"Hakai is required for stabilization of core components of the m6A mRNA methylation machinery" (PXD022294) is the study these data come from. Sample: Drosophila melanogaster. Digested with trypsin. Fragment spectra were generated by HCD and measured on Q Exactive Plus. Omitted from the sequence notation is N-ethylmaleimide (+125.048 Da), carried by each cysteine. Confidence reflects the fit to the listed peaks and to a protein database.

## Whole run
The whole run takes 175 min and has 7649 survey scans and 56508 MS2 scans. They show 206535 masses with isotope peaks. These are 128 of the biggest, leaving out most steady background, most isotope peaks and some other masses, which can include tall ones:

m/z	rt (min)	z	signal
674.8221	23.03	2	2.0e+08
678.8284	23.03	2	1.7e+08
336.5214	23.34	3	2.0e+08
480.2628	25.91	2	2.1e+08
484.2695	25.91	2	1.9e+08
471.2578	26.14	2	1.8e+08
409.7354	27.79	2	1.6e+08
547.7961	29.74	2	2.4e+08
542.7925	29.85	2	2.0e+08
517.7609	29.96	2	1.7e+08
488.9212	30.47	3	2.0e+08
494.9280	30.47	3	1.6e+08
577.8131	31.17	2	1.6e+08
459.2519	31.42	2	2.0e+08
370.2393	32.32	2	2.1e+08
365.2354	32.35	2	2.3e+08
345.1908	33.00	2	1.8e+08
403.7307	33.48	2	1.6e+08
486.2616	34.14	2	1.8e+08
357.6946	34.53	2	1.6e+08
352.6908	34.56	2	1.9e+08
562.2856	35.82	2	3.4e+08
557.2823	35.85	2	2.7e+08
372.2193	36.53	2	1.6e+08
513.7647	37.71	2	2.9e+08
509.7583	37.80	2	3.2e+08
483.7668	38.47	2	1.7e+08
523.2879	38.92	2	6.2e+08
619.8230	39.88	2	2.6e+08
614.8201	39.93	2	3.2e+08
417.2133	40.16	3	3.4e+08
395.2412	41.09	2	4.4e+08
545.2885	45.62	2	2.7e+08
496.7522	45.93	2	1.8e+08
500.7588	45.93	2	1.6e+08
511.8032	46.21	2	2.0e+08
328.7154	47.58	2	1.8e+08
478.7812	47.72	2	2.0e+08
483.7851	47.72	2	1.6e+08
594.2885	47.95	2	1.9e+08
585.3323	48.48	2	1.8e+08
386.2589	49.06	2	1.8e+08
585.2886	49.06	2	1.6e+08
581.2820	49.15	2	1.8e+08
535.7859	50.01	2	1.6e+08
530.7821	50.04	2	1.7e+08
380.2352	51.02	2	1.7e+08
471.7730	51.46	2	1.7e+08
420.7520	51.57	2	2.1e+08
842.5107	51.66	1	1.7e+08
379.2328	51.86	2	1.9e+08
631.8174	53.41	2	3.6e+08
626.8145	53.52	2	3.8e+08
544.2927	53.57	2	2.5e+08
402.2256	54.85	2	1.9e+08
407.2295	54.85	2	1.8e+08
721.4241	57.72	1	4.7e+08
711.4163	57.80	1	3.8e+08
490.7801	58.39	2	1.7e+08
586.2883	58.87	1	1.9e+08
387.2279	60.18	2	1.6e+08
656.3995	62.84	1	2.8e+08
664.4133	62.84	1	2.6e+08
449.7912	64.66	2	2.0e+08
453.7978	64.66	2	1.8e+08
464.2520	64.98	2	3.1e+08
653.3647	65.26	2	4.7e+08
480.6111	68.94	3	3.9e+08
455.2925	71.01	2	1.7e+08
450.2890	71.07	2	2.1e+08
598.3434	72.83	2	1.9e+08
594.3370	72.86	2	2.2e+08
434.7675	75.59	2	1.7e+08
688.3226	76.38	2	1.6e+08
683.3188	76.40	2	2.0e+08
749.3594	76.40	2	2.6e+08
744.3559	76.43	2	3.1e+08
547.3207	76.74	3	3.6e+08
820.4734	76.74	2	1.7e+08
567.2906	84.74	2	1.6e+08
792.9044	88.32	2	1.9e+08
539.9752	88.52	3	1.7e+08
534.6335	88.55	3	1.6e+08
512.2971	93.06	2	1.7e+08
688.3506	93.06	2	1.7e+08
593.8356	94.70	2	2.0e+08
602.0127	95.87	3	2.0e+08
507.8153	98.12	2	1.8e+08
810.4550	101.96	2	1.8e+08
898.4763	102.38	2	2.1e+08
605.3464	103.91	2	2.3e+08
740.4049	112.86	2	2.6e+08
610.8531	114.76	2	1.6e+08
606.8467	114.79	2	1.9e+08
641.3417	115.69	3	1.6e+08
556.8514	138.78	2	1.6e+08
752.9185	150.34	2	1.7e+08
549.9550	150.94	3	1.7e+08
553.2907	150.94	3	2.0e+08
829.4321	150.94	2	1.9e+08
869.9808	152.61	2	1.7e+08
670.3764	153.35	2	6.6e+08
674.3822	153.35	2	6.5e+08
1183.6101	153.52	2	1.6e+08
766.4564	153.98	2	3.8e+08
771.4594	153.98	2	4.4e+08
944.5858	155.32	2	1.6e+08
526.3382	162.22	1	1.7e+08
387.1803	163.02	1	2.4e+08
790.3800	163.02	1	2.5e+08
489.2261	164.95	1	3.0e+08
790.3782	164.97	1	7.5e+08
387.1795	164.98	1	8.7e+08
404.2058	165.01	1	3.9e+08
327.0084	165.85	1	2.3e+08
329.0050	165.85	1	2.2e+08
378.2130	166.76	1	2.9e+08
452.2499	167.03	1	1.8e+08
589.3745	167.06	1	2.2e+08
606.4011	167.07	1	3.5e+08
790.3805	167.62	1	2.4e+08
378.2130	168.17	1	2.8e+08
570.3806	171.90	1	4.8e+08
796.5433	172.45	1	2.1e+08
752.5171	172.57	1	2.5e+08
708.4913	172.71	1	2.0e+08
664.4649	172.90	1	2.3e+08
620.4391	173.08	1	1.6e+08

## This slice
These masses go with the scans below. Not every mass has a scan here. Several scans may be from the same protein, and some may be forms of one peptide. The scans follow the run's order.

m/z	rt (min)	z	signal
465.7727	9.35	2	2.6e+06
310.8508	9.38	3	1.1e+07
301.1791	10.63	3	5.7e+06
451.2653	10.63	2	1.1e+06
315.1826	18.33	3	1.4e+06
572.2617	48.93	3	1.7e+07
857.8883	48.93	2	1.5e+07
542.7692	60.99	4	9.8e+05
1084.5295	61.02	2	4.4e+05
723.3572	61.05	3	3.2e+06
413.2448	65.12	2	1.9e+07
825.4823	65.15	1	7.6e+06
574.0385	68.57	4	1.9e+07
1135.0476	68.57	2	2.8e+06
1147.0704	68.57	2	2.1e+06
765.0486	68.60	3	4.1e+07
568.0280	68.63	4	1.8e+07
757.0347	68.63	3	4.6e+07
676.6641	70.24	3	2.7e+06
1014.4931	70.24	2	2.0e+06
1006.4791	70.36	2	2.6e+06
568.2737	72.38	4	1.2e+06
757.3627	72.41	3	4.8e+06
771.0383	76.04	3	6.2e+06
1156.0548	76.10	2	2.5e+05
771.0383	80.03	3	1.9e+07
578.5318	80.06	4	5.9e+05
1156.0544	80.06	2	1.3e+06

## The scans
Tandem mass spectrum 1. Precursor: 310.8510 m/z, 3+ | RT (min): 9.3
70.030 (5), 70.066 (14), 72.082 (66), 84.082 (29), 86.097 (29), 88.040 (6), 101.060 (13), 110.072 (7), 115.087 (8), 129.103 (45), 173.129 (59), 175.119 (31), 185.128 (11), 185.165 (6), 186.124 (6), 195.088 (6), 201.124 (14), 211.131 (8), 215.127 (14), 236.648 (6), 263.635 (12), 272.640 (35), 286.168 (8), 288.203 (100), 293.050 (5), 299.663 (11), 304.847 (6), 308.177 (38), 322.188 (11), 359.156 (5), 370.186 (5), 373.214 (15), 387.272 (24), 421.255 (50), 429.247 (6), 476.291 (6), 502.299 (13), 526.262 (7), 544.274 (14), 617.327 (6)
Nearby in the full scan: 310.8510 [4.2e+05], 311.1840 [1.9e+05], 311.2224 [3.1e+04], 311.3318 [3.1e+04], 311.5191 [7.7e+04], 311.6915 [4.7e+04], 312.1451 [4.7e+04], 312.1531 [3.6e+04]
Candidates:
1. GKKDDVLR | 99%
Protein: Heat shock protein 60A (Hsp60A, O02649)
Peaks accounted for:
- 175.119: y1+
- 288.203: y2+
- 387.272: y3+
- 502.299: y4+
- 617.327: y5+
- 373.214: y6++
- 186.124: b2+
- 429.247: b4+
- 215.127: b4++
- 544.274: b5+
- 272.640: b5++
- 526.262: b5-H2O+
- 263.635: b5-H2O++
- 304.847: prec-H2O+++
- 359.156: int(KDD)
- 72.082: imm. V
- 84.082: imm. K-NH3
- 86.097: imm. L/I
- 88.040: imm. D

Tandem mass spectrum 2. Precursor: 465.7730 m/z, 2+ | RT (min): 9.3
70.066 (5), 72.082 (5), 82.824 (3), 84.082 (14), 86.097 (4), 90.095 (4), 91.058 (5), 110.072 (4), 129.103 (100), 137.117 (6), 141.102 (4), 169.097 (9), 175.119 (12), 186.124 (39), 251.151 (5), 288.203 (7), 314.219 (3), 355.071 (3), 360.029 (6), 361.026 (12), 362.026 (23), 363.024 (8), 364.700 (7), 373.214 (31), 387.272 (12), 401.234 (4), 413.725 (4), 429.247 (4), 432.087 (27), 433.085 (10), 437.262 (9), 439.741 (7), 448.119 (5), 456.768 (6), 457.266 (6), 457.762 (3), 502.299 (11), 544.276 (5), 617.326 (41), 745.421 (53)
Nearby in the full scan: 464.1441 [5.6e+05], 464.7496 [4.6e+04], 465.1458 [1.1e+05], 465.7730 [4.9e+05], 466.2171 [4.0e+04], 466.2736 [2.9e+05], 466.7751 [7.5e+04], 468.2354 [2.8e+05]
Same neutral mass as scan 1, in a different charge state and at about the same time. Recurring here: scan 1's b4+, b5+, y1+, y2+, y3+, y4+, y5+ and y6++.
Candidates:
1. GKKDDVLR | 99%
Protein: Heat shock protein 60A (Hsp60A, O02649)
Peaks accounted for:
- 175.119: y1+
- 288.203: y2+
- 387.272: y3+
- 502.299: y4+
- 617.326: y5+
- 745.421: y6+
- 373.214: y6++
- 437.262: y7++
- 186.124: b2+
- 314.219: b3+
- 429.247: b4+
- 544.276: b5+
- 364.700: y6-NH3++
- 169.097: b2-NH3+
- 456.768: prec-H2O++
- 72.082: imm. V
- 84.082: imm. K-NH3
- 86.097: imm. L/I
- 457.266: prec-H2O++ 13C

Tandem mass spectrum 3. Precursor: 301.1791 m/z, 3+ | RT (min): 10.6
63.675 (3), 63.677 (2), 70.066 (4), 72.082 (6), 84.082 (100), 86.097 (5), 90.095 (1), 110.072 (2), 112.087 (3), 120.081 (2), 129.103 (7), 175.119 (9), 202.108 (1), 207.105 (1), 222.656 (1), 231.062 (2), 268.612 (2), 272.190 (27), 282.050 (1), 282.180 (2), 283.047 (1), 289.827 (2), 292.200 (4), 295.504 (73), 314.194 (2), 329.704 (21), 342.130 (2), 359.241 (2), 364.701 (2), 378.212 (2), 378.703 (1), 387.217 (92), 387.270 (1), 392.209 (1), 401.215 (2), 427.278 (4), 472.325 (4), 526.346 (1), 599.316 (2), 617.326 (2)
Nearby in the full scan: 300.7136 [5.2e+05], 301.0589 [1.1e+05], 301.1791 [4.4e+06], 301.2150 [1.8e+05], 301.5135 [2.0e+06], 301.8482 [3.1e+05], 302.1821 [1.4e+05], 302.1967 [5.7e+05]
Candidates:
1. KDDVLRR | 99%
Protein: Heat shock protein 60A (Hsp60A, O02649)
Peaks accounted for:
- 175.119: y1+
- 222.656: y3++
- 272.190: y4++
- 329.704: y5++
- 387.217: y6++
- 314.194: y2-NH3+
- 427.278: y3-NH3+
- 526.346: y4-NH3+
- 378.212: y6-H2O++
- 378.703: y6-NH3++
- 342.130: b3-NH3+
- 295.504: prec-NH3+++
- 231.062: int(DD)
- 72.082: imm. V
- 84.082: imm. K-NH3
- 86.097: imm. L/I
- 112.087: imm. R-NH3

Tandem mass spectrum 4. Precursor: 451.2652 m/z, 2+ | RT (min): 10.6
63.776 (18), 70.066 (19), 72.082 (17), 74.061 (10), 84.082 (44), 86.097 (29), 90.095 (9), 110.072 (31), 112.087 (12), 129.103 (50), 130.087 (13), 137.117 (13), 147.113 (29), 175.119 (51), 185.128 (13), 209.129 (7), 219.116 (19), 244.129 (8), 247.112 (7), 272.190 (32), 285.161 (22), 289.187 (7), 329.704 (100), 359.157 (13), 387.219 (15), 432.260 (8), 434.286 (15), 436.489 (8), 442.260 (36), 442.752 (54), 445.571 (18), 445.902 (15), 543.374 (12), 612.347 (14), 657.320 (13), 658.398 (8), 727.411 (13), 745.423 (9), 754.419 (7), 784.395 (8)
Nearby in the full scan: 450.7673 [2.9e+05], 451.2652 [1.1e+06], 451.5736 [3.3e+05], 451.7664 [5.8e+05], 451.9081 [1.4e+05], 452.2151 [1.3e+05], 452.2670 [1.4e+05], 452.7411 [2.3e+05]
Same neutral mass as scan 3, at another charge and at about the same time. The peaks in common include that scan's y1+, y4++, y5++ and y6++.
Candidates:
1. KDDVLRR | 95%
Protein: Heat shock protein 60A (Hsp60A, O02649)
Peaks accounted for:
- 175.119: y1+
- 543.374: y4+
- 272.190: y4++
- 658.398: y5+
- 329.704: y5++
- 387.219: y6++
- 244.129: b2+
- 359.157: b3+
- 727.411: b6+
- 442.260: prec-H2O++
- 442.752: prec-NH3++
- 72.082: imm. V
- 84.082: imm. K-NH3
- 86.097: imm. L/I
- 112.087: imm. R-NH3

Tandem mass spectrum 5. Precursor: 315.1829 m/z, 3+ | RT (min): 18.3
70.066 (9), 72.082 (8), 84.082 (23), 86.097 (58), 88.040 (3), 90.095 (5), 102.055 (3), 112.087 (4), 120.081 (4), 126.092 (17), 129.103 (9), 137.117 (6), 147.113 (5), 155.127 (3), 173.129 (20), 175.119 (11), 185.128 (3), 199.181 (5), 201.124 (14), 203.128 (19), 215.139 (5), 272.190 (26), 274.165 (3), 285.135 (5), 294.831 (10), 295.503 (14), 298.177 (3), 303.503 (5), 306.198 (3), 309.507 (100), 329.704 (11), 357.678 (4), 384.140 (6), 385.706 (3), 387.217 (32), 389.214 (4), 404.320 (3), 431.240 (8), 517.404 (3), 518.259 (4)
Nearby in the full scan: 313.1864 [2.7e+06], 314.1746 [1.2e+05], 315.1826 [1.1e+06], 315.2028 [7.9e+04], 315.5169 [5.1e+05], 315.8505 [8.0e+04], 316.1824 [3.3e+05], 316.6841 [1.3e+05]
Relative to scan 4, this peptide measures about 42.01 Da heavier. Shared peaks include that scan's y1+, y4++, y5++ and y6++.
Candidates:
1. (+42.01)-KDDVLRR | 80%
2. K(+42.01)DDVLRR | 5%
The fragments leave the site open.
Protein: Heat shock protein 60A (Hsp60A, O02649)
Peaks accounted for under the best match:
- 175.119: y1+
- 272.190: y4++
- 329.704: y5++
- 387.217: y6++
- 384.140: b3-NH3+
- 309.507: prec-NH3+++
- 72.082: imm. V
- 84.082: imm. K-NH3
- 86.097: imm. L/I
- 88.040: imm. D
- 112.087: imm. R-NH3

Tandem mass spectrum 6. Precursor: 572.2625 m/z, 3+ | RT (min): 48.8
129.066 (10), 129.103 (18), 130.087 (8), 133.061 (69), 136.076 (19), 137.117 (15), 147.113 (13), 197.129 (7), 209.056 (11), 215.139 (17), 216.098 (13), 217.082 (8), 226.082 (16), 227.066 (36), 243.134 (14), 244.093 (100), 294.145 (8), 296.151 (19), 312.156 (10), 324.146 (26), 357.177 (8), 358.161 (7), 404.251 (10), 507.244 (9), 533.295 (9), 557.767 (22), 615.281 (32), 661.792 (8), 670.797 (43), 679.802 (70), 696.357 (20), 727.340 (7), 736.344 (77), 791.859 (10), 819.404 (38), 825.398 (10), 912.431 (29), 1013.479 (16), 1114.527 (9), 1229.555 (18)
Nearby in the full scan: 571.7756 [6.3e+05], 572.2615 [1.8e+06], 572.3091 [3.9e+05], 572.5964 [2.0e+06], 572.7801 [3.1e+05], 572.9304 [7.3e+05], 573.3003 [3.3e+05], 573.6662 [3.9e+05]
Candidates:
1. DQIEDTTSEYEKEK | 99%
Protein: Heat shock protein 60A (Hsp60A, O02649)
Peaks accounted for:
- 147.113: y1+
- 404.251: y3+
- 533.295: y4+
- 696.357: y5+
- 825.398: y6+
- 912.431: y7+
- 1013.479: y8+
- 507.244: y8++
- 1114.527: y9+
- 557.767: y9++
- 1229.555: y10+
- 615.281: y10++
- 679.802: y11++
- 736.344: y12++
- 244.093: b2+
- 357.177: b3+
- 129.103: y1-H2O+
- 130.087: y1-NH3+
- 670.797: y11-H2O++
- 727.340: y12-H2O++
- 791.859: y13-NH3++
- 226.082: b2-H2O+
- 227.066: b2-NH3+
- 216.098: a2+
- 215.139: int(IE-CO)
- 217.082: int(DT)
- 243.134: int(IE)
- 358.161: int(IED)
- 136.076: imm. Y

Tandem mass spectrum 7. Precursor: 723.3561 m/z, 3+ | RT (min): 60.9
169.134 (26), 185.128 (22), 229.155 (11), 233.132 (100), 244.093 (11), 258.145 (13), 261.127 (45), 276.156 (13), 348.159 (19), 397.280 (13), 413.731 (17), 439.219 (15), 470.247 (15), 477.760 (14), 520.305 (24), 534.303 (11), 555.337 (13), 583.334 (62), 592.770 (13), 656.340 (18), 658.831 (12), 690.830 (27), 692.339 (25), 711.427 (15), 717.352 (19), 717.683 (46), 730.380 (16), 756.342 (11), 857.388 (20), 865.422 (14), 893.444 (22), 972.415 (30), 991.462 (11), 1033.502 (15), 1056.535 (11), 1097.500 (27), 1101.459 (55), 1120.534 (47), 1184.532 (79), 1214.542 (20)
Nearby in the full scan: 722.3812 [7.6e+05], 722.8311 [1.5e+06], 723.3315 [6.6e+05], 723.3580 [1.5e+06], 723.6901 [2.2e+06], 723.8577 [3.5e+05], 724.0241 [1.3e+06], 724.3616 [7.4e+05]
Candidates:
1. RANQIKDQIEDTTSEYEK | 99%
Protein: Heat shock protein 60A (Hsp60A, O02649)
Peaks accounted for:
- 276.156: y2+
- 439.219: y3+
- 756.342: y6+
- 857.388: y7+
- 972.415: y8+
- 1101.459: y9+
- 1214.542: y10+
- 470.247: b4+
- 583.334: b5+
- 711.427: b6+
- 413.731: b7++
- 477.760: b8++
- 534.303: b9++
- 656.340: b11++
- 865.422: b15++
- 258.145: y2-H2O+
- 555.337: a5+
- 717.352: prec-H2O+++
- 717.683: prec-NH3+++
- 244.093: int(DQ)

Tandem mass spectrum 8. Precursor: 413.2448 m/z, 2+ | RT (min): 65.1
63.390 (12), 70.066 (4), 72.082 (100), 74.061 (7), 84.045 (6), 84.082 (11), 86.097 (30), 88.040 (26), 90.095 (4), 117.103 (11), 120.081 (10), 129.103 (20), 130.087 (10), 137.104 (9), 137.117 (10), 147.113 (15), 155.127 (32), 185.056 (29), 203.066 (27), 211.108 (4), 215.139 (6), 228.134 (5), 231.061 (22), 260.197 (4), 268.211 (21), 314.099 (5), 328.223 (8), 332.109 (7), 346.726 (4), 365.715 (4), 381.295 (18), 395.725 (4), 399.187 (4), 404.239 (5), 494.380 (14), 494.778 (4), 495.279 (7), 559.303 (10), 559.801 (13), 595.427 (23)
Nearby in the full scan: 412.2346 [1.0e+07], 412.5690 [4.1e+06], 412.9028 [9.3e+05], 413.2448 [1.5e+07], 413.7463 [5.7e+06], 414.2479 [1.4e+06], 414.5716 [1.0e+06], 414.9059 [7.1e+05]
Candidates:
1. DDTLLLK(+8.01) | 99%
Protein: Heat shock protein 60A (Hsp60A, O02649)
Peaks accounted for:
- 155.127: y1+
- 268.211: y2+
- 381.295: y3+
- 494.380: y4+
- 595.427: y5+
- 231.061: b2+
- 332.109: b3+
- 137.117: y1-H2O+
- 346.726: y6-H2O++
- 314.099: b3-H2O+
- 88.040: a1+
- 203.066: a2+
- 404.239: prec-H2O++
- 215.139: int(TL)
- 328.223: int(TLL)
- 74.061: imm. T
- 86.097: imm. L/I

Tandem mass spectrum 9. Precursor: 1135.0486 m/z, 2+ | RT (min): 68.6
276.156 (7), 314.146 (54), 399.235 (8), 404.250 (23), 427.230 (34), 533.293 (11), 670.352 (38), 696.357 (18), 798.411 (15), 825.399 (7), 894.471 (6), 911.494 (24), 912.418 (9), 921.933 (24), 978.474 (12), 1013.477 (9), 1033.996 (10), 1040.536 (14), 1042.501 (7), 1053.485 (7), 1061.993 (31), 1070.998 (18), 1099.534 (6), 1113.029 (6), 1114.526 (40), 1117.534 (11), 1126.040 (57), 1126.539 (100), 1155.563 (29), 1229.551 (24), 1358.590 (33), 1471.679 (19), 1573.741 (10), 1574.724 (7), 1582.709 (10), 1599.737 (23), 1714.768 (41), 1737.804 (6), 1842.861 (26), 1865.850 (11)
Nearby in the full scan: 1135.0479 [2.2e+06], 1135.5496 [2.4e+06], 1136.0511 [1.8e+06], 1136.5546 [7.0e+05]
Relative to scan 6, the neutral mass is about 554.32 Da heavier. Recurring here: that scan's y3+, y4+, y5+, y6+, y8+, y9+ and y10+. Shifted by that mass: scan 6's b2+ to 798.411 (b7+ here), b3+ to 911.494 (b8+ here).
Candidates:
1. ANQIKDQIEDTTSEYEKEK | 99%
Protein: Heat shock protein 60A (Hsp60A, O02649)
Peaks accounted for:
- 276.156: y2+
- 404.250: y3+
- 533.293: y4+
- 696.357: y5+
- 825.399: y6+
- 1013.477: y8+
- 1114.526: y9+
- 1229.551: y10+
- 1358.590: y11+
- 1471.679: y12+
- 1599.737: y13+
- 1714.768: y14+
- 1842.861: y15+
- 921.933: y15++
- 978.474: y16++
- 1042.501: y17++
- 1099.534: y18++
- 314.146: b3+
- 427.230: b4+
- 670.352: b6+
- 798.411: b7+
- 911.494: b8+
- 1040.536: b9+
- 1155.563: b10+
- 1573.741: b14+
- 1865.850: b16+
- 1061.993: b18++
- 1582.709: y13-NH3+
- 1033.996: y17-NH3++
- 894.471: b8-NH3+
- 1053.485: b18-NH3++
- 399.235: a4+
- 1126.040: prec-H2O++
- 1126.539: prec-NH3++

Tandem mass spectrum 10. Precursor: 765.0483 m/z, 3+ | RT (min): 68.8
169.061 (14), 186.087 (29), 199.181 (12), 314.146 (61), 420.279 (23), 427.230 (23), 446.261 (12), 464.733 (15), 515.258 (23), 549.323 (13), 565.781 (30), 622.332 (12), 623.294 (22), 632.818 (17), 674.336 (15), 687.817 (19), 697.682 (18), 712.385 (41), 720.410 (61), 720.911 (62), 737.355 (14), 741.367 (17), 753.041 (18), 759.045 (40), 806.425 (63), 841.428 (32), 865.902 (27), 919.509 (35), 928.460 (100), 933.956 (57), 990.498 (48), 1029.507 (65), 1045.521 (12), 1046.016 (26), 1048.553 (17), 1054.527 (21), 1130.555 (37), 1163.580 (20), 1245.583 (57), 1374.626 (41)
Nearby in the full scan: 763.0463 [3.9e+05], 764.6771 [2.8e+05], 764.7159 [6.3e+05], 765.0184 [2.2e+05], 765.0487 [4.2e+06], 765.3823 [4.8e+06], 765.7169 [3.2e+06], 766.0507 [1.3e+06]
Compared with scan 9, the neutral mass is about 24.04 Da heavier. Shared peaks include scan 9's b3+ and b4+. Shifted by that mass, divided by the ion's charge: that scan's y15++ to 933.956, y16++ to 990.498, y17++ to 1054.527.
Candidates:
1. ANQIK(+8.01)DQIEDTTSEYEK(+8.01)EK(+8.01) | 99%
Protein: Heat shock protein 60A (Hsp60A, O02649)
Peaks accounted for:
- 420.279: y3+
- 549.323: y4+
- 712.385: y5+
- 841.428: y6+
- 928.460: y7+
- 464.733: y7++
- 1029.507: y8+
- 515.258: y8++
- 1130.555: y9+
- 565.781: y9++
- 1245.583: y10+
- 623.294: y10++
- 1374.626: y11+
- 687.817: y11++
- 865.902: y14++
- 933.956: y15++
- 990.498: y16++
- 1054.527: y17++
- 741.367: y18+++
- 186.087: b2+
- 314.146: b3+
- 427.230: b4+
- 806.425: b7+
- 919.509: b8+
- 1048.553: b9+
- 1163.580: b10+
- 632.818: b11++
- 1045.521: y17-H2O++
- 1046.016: y17-NH3++
- 169.061: b2-NH3+
- 674.336: b12-H2O++
- 759.045: prec-H2O+++

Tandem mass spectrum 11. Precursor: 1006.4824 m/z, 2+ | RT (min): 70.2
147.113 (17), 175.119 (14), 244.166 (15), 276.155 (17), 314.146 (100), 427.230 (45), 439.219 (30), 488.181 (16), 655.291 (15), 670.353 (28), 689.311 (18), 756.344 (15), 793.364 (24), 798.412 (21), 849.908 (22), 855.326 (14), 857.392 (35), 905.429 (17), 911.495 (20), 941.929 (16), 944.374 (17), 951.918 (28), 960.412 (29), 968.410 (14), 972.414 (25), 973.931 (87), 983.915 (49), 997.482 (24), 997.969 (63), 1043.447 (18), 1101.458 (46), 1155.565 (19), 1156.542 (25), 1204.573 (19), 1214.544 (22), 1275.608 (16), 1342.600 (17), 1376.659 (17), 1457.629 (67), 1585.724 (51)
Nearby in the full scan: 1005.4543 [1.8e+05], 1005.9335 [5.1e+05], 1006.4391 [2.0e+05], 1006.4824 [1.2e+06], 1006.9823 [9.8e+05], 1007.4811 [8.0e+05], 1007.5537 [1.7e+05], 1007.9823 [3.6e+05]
Against scan 7, this peptide measures about 156.10 Da lighter. Recurring here: that scan's y2+, y3+, y6+, y7+, y8+, y9+ and y10+. Shifted by that mass: that scan's b4+ to 314.146 (b3+ here), b5+ to 427.230 (b4+ here).
Candidates:
1. ANQIKDQIEDTTSEYEK | 99%
Protein: Heat shock protein 60A (Hsp60A, O02649)
Peaks accounted for:
- 147.113: y1+
- 276.155: y2+
- 439.219: y3+
- 655.291: y5+
- 756.344: y6+
- 857.392: y7+
- 972.414: y8+
- 1101.458: y9+
- 1214.544: y10+
- 1342.600: y11+
- 1457.629: y12+
- 1585.724: y13+
- 793.364: y13++
- 849.908: y14++
- 314.146: b3+
- 427.230: b4+
- 670.353: b6+
- 798.412: b7+
- 911.495: b8+
- 1155.565: b10+
- 905.429: y15-NH3++
- 997.969: prec-NH3++

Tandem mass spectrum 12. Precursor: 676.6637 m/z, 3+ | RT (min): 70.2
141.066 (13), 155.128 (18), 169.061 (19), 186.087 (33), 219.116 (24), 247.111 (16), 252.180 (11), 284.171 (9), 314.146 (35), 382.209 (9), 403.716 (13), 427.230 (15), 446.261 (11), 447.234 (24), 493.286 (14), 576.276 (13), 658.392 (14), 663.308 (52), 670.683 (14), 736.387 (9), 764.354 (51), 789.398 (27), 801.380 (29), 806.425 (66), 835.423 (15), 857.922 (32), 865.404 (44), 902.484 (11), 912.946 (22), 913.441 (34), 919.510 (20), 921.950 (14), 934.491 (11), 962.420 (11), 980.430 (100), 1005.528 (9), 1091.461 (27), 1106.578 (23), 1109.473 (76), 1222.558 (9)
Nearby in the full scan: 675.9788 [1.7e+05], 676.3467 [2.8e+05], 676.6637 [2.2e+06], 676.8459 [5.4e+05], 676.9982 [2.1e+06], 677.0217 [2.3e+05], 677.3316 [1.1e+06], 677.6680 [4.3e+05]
Compared with scan 11, the neutral mass is about 16.02 Da heavier. Shared peaks include scan 11's b3+ and b4+. Shifted by that mass, divided by the ion's charge: scan 11's y13++ to 801.380, y14++ to 857.922.
Candidates:
1. ANQIK(+8.01)DQIEDTTSEYEK(+8.01) | 99%
Protein: Heat shock protein 60A (Hsp60A, O02649)
Peaks accounted for:
- 155.128: y1+
- 284.171: y2+
- 447.234: y3+
- 576.276: y4+
- 663.308: y5+
- 764.354: y6+
- 865.404: y7+
- 980.430: y8+
- 1109.473: y9+
- 1222.558: y10+
- 801.380: y13++
- 857.922: y14++
- 921.950: y15++
- 186.087: b2+
- 314.146: b3+
- 427.230: b4+
- 806.425: b7+
- 403.716: b7++
- 919.510: b8+
- 962.420: y8-H2O+
- 1091.461: y9-H2O+
- 912.946: y15-H2O++
- 913.441: y15-NH3++
- 169.061: b2-NH3+
- 789.398: b7-NH3+
- 902.484: b8-NH3+
- 493.286: int(QIK(+8.01)D)

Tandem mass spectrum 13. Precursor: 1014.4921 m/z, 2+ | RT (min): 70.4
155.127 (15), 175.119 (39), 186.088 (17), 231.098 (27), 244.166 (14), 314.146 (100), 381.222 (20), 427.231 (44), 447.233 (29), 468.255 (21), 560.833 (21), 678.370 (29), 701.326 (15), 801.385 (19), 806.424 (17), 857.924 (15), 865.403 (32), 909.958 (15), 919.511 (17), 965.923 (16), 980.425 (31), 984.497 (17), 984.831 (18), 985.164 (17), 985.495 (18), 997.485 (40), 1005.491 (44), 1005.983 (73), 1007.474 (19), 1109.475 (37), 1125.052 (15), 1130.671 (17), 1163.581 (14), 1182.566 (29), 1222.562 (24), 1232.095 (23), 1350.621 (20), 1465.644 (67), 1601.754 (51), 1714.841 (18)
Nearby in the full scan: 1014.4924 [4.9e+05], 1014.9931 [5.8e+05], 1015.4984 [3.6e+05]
Same neutral mass as scan 12, in a different charge state and at about the same time. Shared peaks include scan 12's y1+, y3+, y7+, y8+, y9+, y10+, y13++ and y14++.
Candidates:
1. ANQIK(+8.01)DQIEDTTSEYEK(+8.01) | 99%
Protein: Heat shock protein 60A (Hsp60A, O02649)
Peaks accounted for:
- 155.127: y1+
- 447.233: y3+
- 865.403: y7+
- 980.425: y8+
- 1109.475: y9+
- 1222.562: y10+
- 1350.621: y11+
- 1465.644: y12+
- 1601.754: y13+
- 801.385: y13++
- 1714.841: y14+
- 857.924: y14++
- 186.088: b2+
- 314.146: b3+
- 427.231: b4+
- 678.370: b6+
- 806.424: b7+
- 919.511: b8+
- 1163.581: b10+
- 1005.491: prec-H2O++
- 1005.983: prec-NH3++

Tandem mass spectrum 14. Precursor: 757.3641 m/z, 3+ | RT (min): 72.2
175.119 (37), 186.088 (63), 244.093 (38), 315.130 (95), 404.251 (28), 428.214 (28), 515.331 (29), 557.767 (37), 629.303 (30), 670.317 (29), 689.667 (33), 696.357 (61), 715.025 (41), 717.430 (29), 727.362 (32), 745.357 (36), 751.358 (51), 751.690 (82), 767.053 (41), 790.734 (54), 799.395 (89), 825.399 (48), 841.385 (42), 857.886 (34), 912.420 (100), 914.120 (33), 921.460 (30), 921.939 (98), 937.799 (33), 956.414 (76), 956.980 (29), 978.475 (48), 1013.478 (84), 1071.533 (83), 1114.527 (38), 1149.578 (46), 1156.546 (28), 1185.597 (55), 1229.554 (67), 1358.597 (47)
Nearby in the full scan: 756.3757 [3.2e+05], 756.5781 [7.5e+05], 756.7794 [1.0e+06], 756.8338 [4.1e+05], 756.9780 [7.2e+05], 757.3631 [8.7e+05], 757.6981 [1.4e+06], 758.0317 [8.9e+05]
Compared with scan 9, the neutral mass is about 0.99 Da heavier. Recurring here: scan 9's y5+, y6+, y8+, y9+, y10+, y11+, y15++ and y16++. Moved by the same mass: scan 9's b3+ to 315.130, b4+ to 428.214, b7+ to 799.395, b10+ to 1156.546.
Candidates:
1. ANQ(+0.98)IKDQIEDTTSEYEKEK | 90%
2. AN(+0.98)QIKDQIEDTTSEYEKEK | 10%
The fragments leave the site open.
Protein: Heat shock protein 60A (Hsp60A, O02649)
Peaks accounted for under the best match:
- 404.251: y3+
- 696.357: y5+
- 825.399: y6+
- 1013.478: y8+
- 1114.527: y9+
- 557.767: y9++
- 1229.554: y10+
- 1358.597: y11+
- 857.886: y14++
- 921.939: y15++
- 978.475: y16++
- 186.088: b2+
- 315.130: b3+
- 428.214: b4+
- 799.395: b7+
- 1156.546: b10+
- 629.303: b11++
- 751.358: prec-H2O+++
- 751.690: prec-NH3+++
- 244.093: int(NQ(+0.98))

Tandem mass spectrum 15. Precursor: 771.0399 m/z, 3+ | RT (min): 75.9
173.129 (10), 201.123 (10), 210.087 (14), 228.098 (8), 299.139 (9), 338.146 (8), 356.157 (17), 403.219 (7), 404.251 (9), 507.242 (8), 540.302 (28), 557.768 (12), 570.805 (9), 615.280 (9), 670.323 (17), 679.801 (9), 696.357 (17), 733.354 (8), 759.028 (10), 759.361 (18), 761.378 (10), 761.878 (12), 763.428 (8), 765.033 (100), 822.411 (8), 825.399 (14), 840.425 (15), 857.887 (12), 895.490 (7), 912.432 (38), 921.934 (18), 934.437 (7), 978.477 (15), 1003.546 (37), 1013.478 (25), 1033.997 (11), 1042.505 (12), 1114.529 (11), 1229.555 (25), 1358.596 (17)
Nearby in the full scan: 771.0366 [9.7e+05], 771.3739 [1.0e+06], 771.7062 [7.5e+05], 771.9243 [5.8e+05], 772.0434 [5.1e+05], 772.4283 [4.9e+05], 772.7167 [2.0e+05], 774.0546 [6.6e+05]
Against scan 9, this peptide measures about 42.02 Da heavier. The peaks in common include that scan's y6+, y8+, y9+, y10+, y11+, y15++, y16++ and y17++. Shifted by that mass: scan 9's b3+ to 356.157, b7+ to 840.425.
Candidates:
1. (+42.01)-ANQIKDQIEDTTSEYEKEK | 85%
Protein: Heat shock protein 60A (Hsp60A, O02649)
Peaks accounted for:
- 404.251: y3+
- 696.357: y5+
- 825.399: y6+
- 912.432: y7+
- 1013.478: y8+
- 507.242: y8++
- 1114.529: y9+
- 557.768: y9++
- 1229.555: y10+
- 615.280: y10++
- 1358.596: y11+
- 679.801: y11++
- 857.887: y14++
- 921.934: y15++
- 978.477: y16++
- 1042.505: y17++
- 733.354: y18+++
- 228.098: b2+
- 356.157: b3+
- 840.425: b7+
- 1033.997: y17-NH3++
- 210.087: b2-H2O+
- 338.146: b3-H2O+
- 822.411: b7-H2O+
- 765.033: prec-H2O+++

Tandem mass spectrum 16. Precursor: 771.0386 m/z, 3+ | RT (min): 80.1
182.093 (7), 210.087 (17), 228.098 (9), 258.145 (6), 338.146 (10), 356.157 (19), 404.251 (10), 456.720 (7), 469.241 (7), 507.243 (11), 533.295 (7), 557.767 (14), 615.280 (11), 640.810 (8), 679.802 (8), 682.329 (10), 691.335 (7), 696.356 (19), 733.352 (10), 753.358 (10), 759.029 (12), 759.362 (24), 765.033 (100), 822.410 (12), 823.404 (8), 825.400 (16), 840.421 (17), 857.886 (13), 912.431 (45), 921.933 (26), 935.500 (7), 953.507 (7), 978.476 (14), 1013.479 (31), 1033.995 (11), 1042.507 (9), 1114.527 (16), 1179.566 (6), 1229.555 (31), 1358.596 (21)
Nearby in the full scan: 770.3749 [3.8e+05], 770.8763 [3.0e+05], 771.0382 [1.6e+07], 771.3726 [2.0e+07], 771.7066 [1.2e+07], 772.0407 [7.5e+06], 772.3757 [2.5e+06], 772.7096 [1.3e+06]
The same precursor as scan 15, but 4 min later. The peaks in common include scan 15's y10++, y11+, y11++, y14++, y15++, y16++, y17++ and y18+++.
Candidates:
1. (+42.01)-ANQIKDQIEDTTSEYEKEK | 90%
Protein: Heat shock protein 60A (Hsp60A, O02649)
Peaks accounted for:
- 404.251: y3+
- 533.295: y4+
- 696.356: y5+
- 825.400: y6+
- 912.431: y7+
- 456.720: y7++
- 1013.479: y8+
- 507.243: y8++
- 1114.527: y9+
- 557.767: y9++
- 1229.555: y10+
- 615.280: y10++
- 1358.596: y11+
- 679.802: y11++
- 857.886: y14++
- 921.933: y15++
- 978.476: y16++
- 1042.507: y17++
- 733.352: y18+++
- 228.098: b2+
- 356.157: b3+
- 469.241: b4+
- 840.421: b7+
- 953.507: b8+
- 258.145: y2-H2O+
- 1033.995: y17-NH3++
- 210.087: b2-H2O+
- 338.146: b3-H2O+
- 822.410: b7-H2O+
- 935.500: b8-H2O+
- 1179.566: b10-H2O+
- 640.810: b11-H2O++
- 691.335: b12-H2O++
- 765.033: prec-H2O+++

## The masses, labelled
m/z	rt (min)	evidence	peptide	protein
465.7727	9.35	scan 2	GKKDDVLR	Hsp60A
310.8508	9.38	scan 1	GKKDDVLR	Hsp60A
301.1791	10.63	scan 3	KDDVLRR	Hsp60A
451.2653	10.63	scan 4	KDDVLRR	Hsp60A
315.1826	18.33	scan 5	(+42.01)-KDDVLRR (site uncertain)	Hsp60A
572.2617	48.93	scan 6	DQIEDTTSEYEKEK	Hsp60A
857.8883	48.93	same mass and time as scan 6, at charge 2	DQIEDTTSEYEKEK	Hsp60A
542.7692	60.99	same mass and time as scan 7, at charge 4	RANQIKDQIEDTTSEYEK	Hsp60A
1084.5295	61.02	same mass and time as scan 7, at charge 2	RANQIKDQIEDTTSEYEK	Hsp60A
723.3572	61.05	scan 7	RANQIKDQIEDTTSEYEK	Hsp60A
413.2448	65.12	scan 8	DDTLLLK(+8.01)	Hsp60A
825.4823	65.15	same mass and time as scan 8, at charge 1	DDTLLLK(+8.01)	Hsp60A
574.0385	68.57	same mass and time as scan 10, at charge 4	ANQIK(+8.01)DQIEDTTSEYEK(+8.01)EK(+8.01)	Hsp60A
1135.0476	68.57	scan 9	ANQIKDQIEDTTSEYEKEK	Hsp60A
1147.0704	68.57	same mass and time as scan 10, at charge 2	ANQIK(+8.01)DQIEDTTSEYEK(+8.01)EK(+8.01)	Hsp60A
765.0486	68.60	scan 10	ANQIK(+8.01)DQIEDTTSEYEK(+8.01)EK(+8.01)	Hsp60A
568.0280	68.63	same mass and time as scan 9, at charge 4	ANQIKDQIEDTTSEYEKEK	Hsp60A
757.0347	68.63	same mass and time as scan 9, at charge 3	ANQIKDQIEDTTSEYEKEK	Hsp60A
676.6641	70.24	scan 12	ANQIK(+8.01)DQIEDTTSEYEK(+8.01)	Hsp60A
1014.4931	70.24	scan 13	ANQIK(+8.01)DQIEDTTSEYEK(+8.01)	Hsp60A
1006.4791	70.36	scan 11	ANQIKDQIEDTTSEYEK	Hsp60A
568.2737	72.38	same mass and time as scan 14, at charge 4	ANQ(+0.98)IKDQIEDTTSEYEKEK (site uncertain)	Hsp60A
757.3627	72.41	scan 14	ANQ(+0.98)IKDQIEDTTSEYEKEK (site uncertain)	Hsp60A
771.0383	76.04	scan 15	(+42.01)-ANQIKDQIEDTTSEYEKEK	Hsp60A
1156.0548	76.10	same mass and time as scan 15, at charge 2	(+42.01)-ANQIKDQIEDTTSEYEKEK	Hsp60A
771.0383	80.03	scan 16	(+42.01)-ANQIKDQIEDTTSEYEKEK	Hsp60A
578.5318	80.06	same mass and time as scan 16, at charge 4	(+42.01)-ANQIKDQIEDTTSEYEKEK	Hsp60A
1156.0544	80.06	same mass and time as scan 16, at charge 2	(+42.01)-ANQIKDQIEDTTSEYEKEK	Hsp60A

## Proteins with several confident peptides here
- Scans 1, 2, 3, 4, 5, 6, 7, 8, 9, 10, 11, 12, 13, 14, 15 and 16: 7 peptides of Heat shock protein 60A (Hsp60A, O02649). These scans cover residues 349-355 and 358-385 of its 573 residues.